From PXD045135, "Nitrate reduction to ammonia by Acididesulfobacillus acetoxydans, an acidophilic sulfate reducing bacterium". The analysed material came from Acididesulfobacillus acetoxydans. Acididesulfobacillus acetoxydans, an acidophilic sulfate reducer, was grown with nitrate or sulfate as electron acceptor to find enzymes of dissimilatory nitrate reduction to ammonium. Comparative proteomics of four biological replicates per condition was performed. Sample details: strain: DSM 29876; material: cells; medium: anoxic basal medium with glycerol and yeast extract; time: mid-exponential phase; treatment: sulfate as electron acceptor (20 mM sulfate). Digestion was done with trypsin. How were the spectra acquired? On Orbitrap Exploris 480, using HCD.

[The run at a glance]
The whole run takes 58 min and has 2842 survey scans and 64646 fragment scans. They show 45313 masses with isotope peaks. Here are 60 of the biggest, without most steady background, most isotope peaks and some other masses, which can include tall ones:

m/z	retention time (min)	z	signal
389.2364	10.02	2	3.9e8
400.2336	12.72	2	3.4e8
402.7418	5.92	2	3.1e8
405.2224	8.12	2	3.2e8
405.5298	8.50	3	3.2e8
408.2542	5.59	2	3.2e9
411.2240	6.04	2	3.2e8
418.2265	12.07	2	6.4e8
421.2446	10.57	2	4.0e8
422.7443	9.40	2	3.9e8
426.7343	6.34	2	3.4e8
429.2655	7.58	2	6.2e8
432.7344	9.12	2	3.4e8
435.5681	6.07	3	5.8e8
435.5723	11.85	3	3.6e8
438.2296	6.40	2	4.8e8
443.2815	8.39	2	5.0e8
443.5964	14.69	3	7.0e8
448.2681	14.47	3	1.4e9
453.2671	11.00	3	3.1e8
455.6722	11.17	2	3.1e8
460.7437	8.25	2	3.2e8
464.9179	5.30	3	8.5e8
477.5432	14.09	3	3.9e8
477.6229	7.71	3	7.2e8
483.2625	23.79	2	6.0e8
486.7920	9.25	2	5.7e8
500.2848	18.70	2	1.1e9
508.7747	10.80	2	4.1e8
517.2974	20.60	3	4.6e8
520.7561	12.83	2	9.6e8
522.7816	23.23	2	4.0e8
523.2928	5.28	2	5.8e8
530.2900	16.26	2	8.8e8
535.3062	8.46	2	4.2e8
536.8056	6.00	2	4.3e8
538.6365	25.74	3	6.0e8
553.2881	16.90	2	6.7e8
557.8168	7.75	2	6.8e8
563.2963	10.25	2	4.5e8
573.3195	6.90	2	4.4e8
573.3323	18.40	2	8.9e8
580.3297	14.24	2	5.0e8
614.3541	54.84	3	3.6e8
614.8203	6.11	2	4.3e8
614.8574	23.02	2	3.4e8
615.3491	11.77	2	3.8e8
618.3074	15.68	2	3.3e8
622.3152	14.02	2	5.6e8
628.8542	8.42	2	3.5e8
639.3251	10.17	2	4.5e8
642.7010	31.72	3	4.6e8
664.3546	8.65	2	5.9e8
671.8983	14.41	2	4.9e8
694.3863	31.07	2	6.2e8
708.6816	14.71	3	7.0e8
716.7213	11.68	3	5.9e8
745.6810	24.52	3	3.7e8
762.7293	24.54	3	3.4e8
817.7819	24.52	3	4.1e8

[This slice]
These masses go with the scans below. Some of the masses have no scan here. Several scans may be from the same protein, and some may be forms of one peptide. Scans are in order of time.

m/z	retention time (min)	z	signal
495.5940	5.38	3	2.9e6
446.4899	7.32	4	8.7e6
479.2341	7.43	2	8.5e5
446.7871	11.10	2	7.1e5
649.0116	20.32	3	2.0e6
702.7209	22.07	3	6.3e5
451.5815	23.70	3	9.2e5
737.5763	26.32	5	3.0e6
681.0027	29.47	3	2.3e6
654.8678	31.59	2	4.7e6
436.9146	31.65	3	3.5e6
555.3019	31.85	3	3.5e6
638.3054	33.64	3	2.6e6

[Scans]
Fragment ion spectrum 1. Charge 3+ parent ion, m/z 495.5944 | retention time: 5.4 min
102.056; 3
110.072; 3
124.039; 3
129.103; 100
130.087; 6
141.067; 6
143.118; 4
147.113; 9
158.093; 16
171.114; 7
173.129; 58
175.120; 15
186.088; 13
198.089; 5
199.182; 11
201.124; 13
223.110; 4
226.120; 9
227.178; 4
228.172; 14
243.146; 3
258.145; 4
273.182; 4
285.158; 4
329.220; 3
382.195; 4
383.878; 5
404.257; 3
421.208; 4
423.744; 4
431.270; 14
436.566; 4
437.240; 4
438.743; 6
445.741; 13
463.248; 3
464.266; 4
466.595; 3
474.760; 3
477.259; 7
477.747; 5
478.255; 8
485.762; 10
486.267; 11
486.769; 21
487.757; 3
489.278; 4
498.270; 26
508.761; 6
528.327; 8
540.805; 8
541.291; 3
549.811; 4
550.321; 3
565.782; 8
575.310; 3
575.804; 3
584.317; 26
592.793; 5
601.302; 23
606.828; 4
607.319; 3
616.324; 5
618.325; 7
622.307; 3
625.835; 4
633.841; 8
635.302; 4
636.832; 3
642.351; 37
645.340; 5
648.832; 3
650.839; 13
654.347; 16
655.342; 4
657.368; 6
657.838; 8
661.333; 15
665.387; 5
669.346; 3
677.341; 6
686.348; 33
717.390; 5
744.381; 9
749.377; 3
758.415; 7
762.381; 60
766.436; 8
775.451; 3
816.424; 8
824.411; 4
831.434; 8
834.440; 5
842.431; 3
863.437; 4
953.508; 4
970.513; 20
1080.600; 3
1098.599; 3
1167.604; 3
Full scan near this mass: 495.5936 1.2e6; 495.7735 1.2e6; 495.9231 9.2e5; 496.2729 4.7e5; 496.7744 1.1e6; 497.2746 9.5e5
Possible sequences:
1. IGM[+15.9949]SGSGLTHRPAGK [99%]
Ion assignments:
110.072 → imm H
129.103 → y1-H2O
130.087 → y1-NH3
143.118 → a2
147.113 → y1
171.114 → b2
258.145 → y3-NH3
528.327 → y5
540.805 → y11++
575.310 → y12-H2O++
575.804 → y12-NH3++
584.317 → y12++
625.835 → y13-CH4SO++
648.832 → y13-H2O++
654.347 → y14-CH4SO++
655.342 → b8-CH4SO
657.838 → y13++
665.387 → y6
677.341 → y14-H2O++
686.348 → y14++
766.436 → y7
1080.600 → y11

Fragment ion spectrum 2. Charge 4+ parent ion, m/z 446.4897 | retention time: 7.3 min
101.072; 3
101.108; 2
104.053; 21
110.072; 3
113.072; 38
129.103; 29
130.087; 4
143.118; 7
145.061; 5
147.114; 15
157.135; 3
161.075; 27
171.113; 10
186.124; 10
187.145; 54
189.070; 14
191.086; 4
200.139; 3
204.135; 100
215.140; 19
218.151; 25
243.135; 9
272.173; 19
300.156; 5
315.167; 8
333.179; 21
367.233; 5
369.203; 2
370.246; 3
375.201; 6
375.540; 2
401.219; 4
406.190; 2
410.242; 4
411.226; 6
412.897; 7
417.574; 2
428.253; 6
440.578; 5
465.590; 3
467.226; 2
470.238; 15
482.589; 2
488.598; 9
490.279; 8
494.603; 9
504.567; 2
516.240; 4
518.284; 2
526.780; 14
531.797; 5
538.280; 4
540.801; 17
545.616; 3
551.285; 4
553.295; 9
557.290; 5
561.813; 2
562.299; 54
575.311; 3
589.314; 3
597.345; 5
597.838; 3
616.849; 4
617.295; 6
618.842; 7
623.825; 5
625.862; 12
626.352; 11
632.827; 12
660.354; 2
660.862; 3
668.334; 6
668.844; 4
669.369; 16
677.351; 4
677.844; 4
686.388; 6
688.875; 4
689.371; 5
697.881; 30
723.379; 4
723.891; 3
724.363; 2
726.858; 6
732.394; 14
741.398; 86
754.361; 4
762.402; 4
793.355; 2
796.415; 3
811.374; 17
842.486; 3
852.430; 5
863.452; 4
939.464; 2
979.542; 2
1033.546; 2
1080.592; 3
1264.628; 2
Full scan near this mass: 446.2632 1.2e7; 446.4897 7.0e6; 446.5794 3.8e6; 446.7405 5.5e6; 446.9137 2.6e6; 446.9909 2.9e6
Possible sequences:
1. IGMSGSGLTHRPAGKDAK [99%]
Ion assignments:
101.108 → imm K
104.053 → imm M
110.072 → imm H
129.103 → y1-H2O
130.087 → y1-NH3
143.118 → a2
147.114 → y1
171.113 → b2
200.139 → y2-H2O
218.151 → y2
315.167 → y3-H2O
333.179 → y3
417.574 → y12+++
465.590 → y14+++
490.279 → y9++
494.603 → y15+++
531.797 → y10-H2O++
538.280 → y16+++
540.801 → y10++
557.290 → y17+++
597.345 → y11++
616.849 → y12-H2O++
625.862 → y12++
660.862 → y13-NH3++
669.369 → y13++
686.388 → y7
688.875 → y14-H2O++
689.371 → y14-NH3++
697.881 → y14++
732.394 → y15-H2O++
741.398 → y15++
842.486 → y8
979.542 → y9
1080.592 → y10
Probable second peptide in the scan: TLALKGHTDEPR (3+), giving b2 215.140, y2 272.173, y3 401.219, y4 516.240, y5 617.295, y7 811.374, y8 939.464

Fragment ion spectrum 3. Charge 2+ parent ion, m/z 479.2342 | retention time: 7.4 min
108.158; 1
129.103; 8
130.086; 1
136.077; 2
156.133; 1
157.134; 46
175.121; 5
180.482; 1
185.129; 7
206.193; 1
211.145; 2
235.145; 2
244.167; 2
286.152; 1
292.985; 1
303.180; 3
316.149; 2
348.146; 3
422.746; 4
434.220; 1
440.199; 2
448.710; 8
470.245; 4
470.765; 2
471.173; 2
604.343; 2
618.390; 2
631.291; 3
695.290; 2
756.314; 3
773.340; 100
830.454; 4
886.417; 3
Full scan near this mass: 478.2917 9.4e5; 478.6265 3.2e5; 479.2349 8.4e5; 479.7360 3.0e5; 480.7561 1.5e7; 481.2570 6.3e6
Possible sequences:
1. AIHMESNR [65%]
Ion assignments:
157.134 → a2
175.121 → y1
185.129 → b2
756.314 → y6-NH3
773.340 → y6
886.417 → y7

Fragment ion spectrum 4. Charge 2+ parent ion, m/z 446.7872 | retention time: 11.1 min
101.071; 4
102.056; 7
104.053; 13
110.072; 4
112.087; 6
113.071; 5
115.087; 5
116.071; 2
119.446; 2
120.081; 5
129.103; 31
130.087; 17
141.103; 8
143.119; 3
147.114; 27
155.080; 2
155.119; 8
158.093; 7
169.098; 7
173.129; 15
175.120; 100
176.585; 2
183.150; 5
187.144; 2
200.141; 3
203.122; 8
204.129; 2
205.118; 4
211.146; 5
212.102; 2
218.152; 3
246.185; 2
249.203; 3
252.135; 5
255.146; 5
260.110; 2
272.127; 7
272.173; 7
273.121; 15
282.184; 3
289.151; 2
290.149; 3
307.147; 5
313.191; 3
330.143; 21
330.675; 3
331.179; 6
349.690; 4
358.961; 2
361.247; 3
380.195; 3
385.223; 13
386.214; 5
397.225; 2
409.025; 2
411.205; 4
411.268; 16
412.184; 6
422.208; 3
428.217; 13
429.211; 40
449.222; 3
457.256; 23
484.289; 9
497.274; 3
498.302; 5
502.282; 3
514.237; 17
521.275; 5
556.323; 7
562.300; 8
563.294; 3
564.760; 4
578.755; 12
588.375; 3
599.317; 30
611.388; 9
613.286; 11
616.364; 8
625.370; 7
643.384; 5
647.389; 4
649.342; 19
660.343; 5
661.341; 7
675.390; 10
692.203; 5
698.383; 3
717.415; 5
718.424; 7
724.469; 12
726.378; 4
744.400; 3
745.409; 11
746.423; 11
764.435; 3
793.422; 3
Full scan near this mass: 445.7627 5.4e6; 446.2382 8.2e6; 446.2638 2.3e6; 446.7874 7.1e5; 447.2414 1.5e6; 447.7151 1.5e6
Possible sequences:
1. APILHTLK [90%]
Ion assignments:
110.072 → imm H
129.103 → y1-H2O
130.087 → y1-NH3
141.103 → a2
147.114 → y1
169.098 → b2
282.184 → b3
361.247 → y3
411.268 → y7++
498.302 → y4
611.388 → y5
724.469 → y6
Probable second peptide in the scan: FRDGHIEGDEAVANPR (4+), giving y1 175.120, y2 272.173, y3 386.214, y4 457.256, y5 556.323, b5 613.286

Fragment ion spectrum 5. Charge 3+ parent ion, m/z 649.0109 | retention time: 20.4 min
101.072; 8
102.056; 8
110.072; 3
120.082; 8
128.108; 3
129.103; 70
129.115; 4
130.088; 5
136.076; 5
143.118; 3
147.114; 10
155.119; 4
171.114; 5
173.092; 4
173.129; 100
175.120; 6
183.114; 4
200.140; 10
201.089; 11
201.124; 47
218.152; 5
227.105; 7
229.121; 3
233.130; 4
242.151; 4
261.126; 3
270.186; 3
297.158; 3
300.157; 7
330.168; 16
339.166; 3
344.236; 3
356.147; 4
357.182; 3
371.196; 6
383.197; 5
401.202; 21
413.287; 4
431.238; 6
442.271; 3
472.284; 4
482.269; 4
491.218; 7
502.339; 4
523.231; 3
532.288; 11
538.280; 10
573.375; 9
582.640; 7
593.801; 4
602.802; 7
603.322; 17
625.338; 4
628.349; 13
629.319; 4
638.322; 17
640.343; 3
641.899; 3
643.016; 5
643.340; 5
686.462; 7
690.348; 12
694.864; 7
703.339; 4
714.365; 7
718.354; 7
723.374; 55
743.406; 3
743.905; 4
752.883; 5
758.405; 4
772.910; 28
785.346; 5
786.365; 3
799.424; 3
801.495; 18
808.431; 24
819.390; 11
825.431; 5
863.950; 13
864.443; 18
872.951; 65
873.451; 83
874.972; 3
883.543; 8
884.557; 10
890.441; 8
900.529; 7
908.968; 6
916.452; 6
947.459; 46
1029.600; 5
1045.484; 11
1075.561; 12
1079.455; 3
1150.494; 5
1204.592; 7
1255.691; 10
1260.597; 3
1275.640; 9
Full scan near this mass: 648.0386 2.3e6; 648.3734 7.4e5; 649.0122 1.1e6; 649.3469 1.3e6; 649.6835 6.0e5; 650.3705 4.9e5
Possible sequences:
1. TVEAVGLAEKGATDATGQAR [99%]
Ion assignments:
101.072 → imm Q
102.056 → imm E
129.115 → imm R
143.118 → int(AV-CO)
171.114 → int(AV)
173.092 → int(AT)
173.129 → a2
175.120 → y1
183.114 → b2-H2O
201.089 → int(EA)
201.124 → b2
229.121 → int(VE)
242.151 → int(GLA)
300.157 → int(VEA)
330.168 → b3
371.196 → int(GLAE)
383.197 → b4-H2O
401.202 → b4
431.238 → y4
442.271 → int(LAEK)
482.269 → b5-H2O
532.288 → y5
538.280 → y11++
593.801 → y12-H2O++
602.802 → y12++
603.322 → y6
629.319 → y13-H2O++
638.322 → y13++
643.340 → precursor-NH3+++
694.864 → y14++
714.365 → y15-H2O++
718.354 → y7
723.374 → y15++
772.910 → y16++
799.424 → y17-H2O++
808.431 → y17++
819.390 → y8
863.950 → y18-H2O++
864.443 → y18-NH3++
872.951 → y18++
873.451 → y18++ isotope
890.441 → y9
947.459 → y10
1075.561 → y11
1204.592 → y12
1275.640 → y13
Probable second peptide in the scan: KAPYTEPEEVDIANKIK (3+), giving y1 147.114, b2 200.140, y4 502.339, y5 573.375, y6 686.462, b6 690.348, b8 916.452, y9 1029.600, b9 1045.484, y11 1255.691

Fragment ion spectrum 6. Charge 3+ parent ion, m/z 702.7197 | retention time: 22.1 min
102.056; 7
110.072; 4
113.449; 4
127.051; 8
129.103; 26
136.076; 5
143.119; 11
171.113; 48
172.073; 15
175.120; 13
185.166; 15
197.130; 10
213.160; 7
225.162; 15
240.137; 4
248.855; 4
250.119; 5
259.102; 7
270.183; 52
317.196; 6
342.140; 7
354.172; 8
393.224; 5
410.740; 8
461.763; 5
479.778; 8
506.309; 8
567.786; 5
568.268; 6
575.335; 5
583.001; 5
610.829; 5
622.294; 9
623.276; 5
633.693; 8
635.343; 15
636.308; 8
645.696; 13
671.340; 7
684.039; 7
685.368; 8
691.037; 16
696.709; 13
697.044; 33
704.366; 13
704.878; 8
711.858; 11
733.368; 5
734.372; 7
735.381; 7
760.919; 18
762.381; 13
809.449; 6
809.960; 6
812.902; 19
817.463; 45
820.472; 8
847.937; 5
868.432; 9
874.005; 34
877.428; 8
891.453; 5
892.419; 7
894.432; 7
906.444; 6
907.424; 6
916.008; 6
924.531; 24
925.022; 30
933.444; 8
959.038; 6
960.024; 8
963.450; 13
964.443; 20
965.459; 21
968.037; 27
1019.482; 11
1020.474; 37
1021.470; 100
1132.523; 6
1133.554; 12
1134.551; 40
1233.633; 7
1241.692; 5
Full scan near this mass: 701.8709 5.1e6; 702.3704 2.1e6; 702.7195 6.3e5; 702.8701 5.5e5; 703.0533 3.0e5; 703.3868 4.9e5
Possible sequences:
1. GNSTILLRGESGTGKELFAR [99%]
Ion assignments:
102.056 → imm E
172.073 → b2
175.120 → y1
259.102 → b3
342.140 → b4-H2O
393.224 → y3
410.740 → y7++
506.309 → y4
635.343 → y5
645.696 → y18+++
696.709 → precursor-H2O+++
697.044 → precursor-NH3+++
704.366 → y13++
760.919 → y14++
817.463 → y15++
820.472 → y7
874.005 → y16++
916.008 → y17-NH3++
924.531 → y17++
959.038 → y18-H2O++
968.037 → y18++
1233.633 → y12-H2O

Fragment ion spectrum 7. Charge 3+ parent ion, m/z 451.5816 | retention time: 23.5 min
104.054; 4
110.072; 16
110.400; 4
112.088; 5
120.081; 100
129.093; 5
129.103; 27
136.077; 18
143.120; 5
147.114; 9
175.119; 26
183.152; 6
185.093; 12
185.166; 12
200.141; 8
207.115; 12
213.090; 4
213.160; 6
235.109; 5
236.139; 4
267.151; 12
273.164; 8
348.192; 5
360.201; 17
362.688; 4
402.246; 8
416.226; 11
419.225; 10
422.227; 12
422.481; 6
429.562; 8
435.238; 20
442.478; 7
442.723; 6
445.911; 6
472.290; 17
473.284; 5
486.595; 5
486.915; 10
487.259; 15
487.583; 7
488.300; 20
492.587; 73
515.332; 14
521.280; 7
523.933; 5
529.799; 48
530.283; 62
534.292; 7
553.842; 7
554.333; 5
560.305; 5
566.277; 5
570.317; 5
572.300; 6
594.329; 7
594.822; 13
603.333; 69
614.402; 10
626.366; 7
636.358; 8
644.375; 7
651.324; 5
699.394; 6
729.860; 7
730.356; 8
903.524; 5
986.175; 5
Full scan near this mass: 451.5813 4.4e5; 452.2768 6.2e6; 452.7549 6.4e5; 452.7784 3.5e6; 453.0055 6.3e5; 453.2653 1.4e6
Possible sequences:
1. FFDRWLKGQR [99%]
Ion assignments:
112.088 → imm R-NH3
120.081 → imm F
175.119 → y1
236.139 → y4-NH3++
267.151 → a2
360.201 → y3
445.911 → precursor-NH3+++
472.290 → y7++
488.300 → y4
521.280 → y8-NH3++
529.799 → y8++
566.277 → b4
594.329 → y9-H2O++
594.822 → y9-NH3++
603.333 → y9++

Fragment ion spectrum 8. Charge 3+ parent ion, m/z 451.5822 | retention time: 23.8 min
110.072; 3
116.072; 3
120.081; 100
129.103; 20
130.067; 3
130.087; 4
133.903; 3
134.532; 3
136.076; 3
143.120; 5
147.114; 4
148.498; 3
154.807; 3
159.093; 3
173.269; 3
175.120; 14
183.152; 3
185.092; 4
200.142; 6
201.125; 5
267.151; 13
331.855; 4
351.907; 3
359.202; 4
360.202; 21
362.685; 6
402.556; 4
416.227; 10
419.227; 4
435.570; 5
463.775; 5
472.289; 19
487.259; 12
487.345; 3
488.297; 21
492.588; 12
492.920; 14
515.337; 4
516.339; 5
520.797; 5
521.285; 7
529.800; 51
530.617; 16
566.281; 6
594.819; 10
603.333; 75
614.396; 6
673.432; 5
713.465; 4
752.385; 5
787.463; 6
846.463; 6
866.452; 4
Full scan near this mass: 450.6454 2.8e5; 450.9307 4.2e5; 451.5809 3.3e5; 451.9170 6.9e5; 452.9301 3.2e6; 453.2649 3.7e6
The same precursor as scan 7 and at about the same time. Recurring here: scan 7's b4, y1, y3, y4, y7++, y8++ and y9++.
Possible sequences:
1. FFDRWLKGQR [99%]
Ion assignments:
120.081 → imm F
159.093 → imm W
175.120 → y1
267.151 → a2
360.202 → y3
402.556 → y9+++
463.775 → y7-NH3++
472.289 → y7++
488.297 → y4
520.797 → y8-H2O++
521.285 → y8-NH3++
529.800 → y8++
566.281 → b4
594.819 → y9-NH3++
603.333 → y9++
787.463 → y6

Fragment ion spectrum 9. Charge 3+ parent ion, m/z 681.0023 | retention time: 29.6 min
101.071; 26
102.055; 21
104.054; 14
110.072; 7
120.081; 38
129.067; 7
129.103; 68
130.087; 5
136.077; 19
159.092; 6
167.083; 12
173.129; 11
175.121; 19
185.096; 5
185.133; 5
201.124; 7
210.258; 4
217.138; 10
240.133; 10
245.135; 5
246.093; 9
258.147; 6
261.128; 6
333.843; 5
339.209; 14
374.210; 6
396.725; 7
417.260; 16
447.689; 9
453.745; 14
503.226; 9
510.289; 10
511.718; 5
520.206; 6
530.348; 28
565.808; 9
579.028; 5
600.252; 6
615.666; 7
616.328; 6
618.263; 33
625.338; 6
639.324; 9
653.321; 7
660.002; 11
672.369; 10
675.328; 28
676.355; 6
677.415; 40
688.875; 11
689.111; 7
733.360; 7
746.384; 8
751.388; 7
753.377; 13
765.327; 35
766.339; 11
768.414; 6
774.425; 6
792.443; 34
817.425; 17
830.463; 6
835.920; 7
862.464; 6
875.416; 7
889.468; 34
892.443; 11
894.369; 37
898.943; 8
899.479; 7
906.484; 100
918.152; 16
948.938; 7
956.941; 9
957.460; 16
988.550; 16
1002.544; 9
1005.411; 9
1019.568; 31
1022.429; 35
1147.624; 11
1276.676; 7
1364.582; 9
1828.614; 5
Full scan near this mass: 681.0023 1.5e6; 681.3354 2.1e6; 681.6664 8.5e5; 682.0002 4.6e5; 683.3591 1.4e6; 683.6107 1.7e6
Possible sequences:
1. KENMDFEQINDFLNKR [99%]
Ion assignments:
101.071 → imm Q
102.055 → imm E
104.054 → imm M
120.081 → imm F
175.121 → y1
240.133 → b2-H2O
246.093 → int(NM)
258.147 → b2
339.209 → y5++
396.725 → y6++
417.260 → y3
447.689 → b7++
453.745 → y7++
503.226 → b4
510.289 → y8++
511.718 → b8++
520.206 → int(DFEQ)
530.348 → y4
565.808 → y9-NH3++
600.252 → b5-H2O
618.263 → b5
675.328 → precursor-NH3+++
677.415 → y5
765.327 → b6
774.425 → y6-H2O
792.443 → y6
889.468 → y7-NH3
892.443 → y14++
894.369 → b7
906.484 → y7
956.941 → y15++
1002.544 → y8-NH3
1005.411 → b8-NH3
1019.568 → y8
1022.429 → b8
1147.624 → y9
1276.676 → y10
1364.582 → b11

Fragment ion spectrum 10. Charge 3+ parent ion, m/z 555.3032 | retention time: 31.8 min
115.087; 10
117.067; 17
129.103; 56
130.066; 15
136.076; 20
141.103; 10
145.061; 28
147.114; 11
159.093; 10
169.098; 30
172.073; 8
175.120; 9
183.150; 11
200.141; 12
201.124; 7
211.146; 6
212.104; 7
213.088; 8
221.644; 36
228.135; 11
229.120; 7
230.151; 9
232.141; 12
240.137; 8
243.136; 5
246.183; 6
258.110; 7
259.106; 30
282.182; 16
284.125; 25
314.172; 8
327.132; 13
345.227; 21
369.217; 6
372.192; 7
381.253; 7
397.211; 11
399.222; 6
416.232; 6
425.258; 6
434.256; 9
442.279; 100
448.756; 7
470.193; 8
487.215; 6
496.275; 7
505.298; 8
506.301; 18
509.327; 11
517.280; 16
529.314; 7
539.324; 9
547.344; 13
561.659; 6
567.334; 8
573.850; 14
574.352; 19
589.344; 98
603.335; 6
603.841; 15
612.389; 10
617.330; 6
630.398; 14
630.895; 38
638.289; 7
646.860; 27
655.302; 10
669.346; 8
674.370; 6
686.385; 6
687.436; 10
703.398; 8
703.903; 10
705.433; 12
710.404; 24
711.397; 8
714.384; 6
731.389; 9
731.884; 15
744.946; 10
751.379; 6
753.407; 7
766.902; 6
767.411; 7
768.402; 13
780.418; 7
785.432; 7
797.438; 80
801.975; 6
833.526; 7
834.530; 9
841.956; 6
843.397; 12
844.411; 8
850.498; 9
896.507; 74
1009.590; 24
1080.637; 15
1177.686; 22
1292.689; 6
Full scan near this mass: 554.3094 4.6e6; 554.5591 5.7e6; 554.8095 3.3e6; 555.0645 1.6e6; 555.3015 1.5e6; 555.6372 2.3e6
Possible sequences:
1. SGNLDPAIVSYIMRK [99%]
Ion assignments:
117.067 → a2
129.103 → y1-H2O
136.076 → imm Y
145.061 → b2
147.114 → y1
259.106 → b3
282.182 → int(PAI)
284.125 → int(DPA)
372.192 → b4
381.253 → int(PAIV)
397.211 → int(LDPA)
399.222 → y6++
434.256 → y3
448.756 → y7++
470.193 → b5-NH3
487.215 → b5
505.298 → y8++
547.344 → y4
589.344 → y10++
638.289 → b7-NH3
646.860 → y11++
655.302 → b7
703.398 → y12++
703.903 → y12++ isotope
710.404 → y5
768.402 → b8
780.418 → y6-NH3
797.438 → y6
896.507 → y7
1009.590 → y8
1080.637 → y9
1177.686 → y10
1292.689 → y11
Probable second peptide in the scan: TKWTPNDLLEALKAKPYVK (4+), giving b2 230.151, y2 246.183, b3 416.232, y4 506.301, b4 517.280, y6 705.433, y7 833.526

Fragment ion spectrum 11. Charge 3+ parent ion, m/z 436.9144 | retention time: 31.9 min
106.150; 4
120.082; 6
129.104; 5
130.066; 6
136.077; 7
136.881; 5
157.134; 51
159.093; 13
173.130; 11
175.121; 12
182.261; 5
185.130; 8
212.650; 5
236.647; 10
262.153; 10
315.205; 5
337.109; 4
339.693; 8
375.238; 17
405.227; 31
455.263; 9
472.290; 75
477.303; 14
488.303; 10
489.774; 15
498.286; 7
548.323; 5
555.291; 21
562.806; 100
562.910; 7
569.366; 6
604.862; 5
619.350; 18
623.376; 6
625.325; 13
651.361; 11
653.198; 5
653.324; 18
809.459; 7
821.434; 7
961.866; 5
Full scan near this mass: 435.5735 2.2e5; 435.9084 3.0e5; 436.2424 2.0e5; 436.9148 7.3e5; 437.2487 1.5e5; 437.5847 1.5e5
Possible sequences:
1. ALFRYWPLSR [99%]
Ion assignments:
120.082 → imm F
136.077 → imm Y
157.134 → a2
159.093 → imm W
175.121 → y1
185.130 → b2
236.647 → y4++
262.153 → y2
375.238 → y3
455.263 → y4-NH3
472.290 → y4
488.303 → b4
562.806 → y8++
619.350 → y9++
651.361 → b5
653.324 → int(FRYW)
821.434 → y6

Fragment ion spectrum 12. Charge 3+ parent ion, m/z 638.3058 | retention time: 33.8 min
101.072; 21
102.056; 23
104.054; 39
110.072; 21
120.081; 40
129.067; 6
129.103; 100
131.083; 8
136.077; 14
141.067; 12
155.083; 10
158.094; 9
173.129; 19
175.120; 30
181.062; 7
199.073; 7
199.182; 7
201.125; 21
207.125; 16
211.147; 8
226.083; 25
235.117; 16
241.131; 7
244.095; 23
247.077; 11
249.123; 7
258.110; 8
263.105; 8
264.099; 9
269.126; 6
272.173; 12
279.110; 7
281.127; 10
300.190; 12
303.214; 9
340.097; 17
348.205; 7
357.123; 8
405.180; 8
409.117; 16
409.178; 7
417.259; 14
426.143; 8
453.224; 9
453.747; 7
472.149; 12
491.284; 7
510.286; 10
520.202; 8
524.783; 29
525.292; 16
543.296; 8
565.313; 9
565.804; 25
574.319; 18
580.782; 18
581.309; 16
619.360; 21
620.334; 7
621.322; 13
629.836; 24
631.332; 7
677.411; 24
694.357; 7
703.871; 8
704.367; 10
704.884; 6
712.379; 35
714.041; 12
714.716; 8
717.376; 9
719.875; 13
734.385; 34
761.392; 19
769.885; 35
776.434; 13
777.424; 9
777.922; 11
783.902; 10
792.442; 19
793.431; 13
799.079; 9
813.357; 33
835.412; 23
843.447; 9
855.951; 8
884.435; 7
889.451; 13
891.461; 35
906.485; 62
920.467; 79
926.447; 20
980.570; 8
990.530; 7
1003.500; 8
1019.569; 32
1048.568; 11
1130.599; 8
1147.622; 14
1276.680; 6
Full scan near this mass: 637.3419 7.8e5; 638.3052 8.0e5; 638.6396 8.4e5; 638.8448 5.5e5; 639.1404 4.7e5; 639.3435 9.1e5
Compared with scan 9, the neutral mass is about 128.09 Da lighter. Shared peaks include that scan's y5, y6, y7, y7++, y8, y8++, y9 and y10.
Possible sequences:
1. ENMDFEQINDFLNKR [99%]
Ion assignments:
101.072 → imm Q
102.056 → a1
104.054 → imm M
120.081 → imm F
158.094 → y1-NH3
175.120 → y1
226.083 → b2-H2O
244.095 → b2
303.214 → y2
357.123 → b3-H2O
405.180 → int(FEQ)
417.259 → y3
453.747 → y7++
472.149 → b4-H2O
510.286 → y8++
565.313 → y9-H2O++
565.804 → y9-NH3++
574.319 → y9++
629.836 → y10-H2O++
677.411 → y5
703.871 → y11-NH3++
704.367 → y11-NH3++ isotope
712.379 → y11++
769.885 → y12++
792.442 → y6
835.412 → y13++
889.451 → y7-NH3
906.485 → y7
1019.569 → y8
1130.599 → y9-NH3
1147.622 → y9
1276.680 → y10
Probable second peptide in the scan: DLKWDFSIPR (2+), giving y2 272.173, b4 543.296, y5 619.360, y6 734.385, y7 920.467, y8 1048.568

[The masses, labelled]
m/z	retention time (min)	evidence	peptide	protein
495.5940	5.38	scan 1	IGM[+15.9949]SGSGLTHRPAGK	ackA
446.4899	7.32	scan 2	IGMSGSGLTHRPAGKDAK	ackA
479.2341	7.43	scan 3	AIHMESNR (uncertain)	HTH-type transcriptional regulatory protein TyrR (A0A8S0W1V2), if the peptide is right
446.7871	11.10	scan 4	APILHTLK	HTH-type transcriptional regulatory protein TyrR (A0A8S0W1V2)
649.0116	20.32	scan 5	TVEAVGLAEKGATDATGQAR	HTH-type transcriptional regulatory protein TyrR (A0A8S0W1V2)
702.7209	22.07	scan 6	GNSTILLRGESGTGKELFAR	HTH-type transcriptional regulatory protein TyrR (A0A8S0W1V2)
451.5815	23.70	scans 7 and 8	FFDRWLKGQR	Alpha/Beta hydrolase fold (A0A8S0X668)
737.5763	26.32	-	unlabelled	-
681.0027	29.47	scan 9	KENMDFEQINDFLNKR	ackA
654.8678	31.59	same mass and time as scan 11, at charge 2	ALFRYWPLSR	Signal peptidase I (A0A8S0WGJ5)
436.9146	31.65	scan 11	ALFRYWPLSR	Signal peptidase I (A0A8S0WGJ5)
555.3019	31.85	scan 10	SGNLDPAIVSYIMRK	ackA
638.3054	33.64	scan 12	ENMDFEQINDFLNKR	ackA

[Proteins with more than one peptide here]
- Scans 1, 2, 9, 10 and 12: 5 peptides of Acetate kinase (ackA, A0A8S0Y446). These scans cover residues 34-51 and 242-271 of its 399 residues.
- Scans 4, 5 and 6: 3 peptides of HTH-type transcriptional regulatory protein TyrR (DEACI_0614, A0A8S0W1V2). These scans cover residues 139-146, 233-252 and 552-571 of its 656 residues. Scan 3 may belong here too.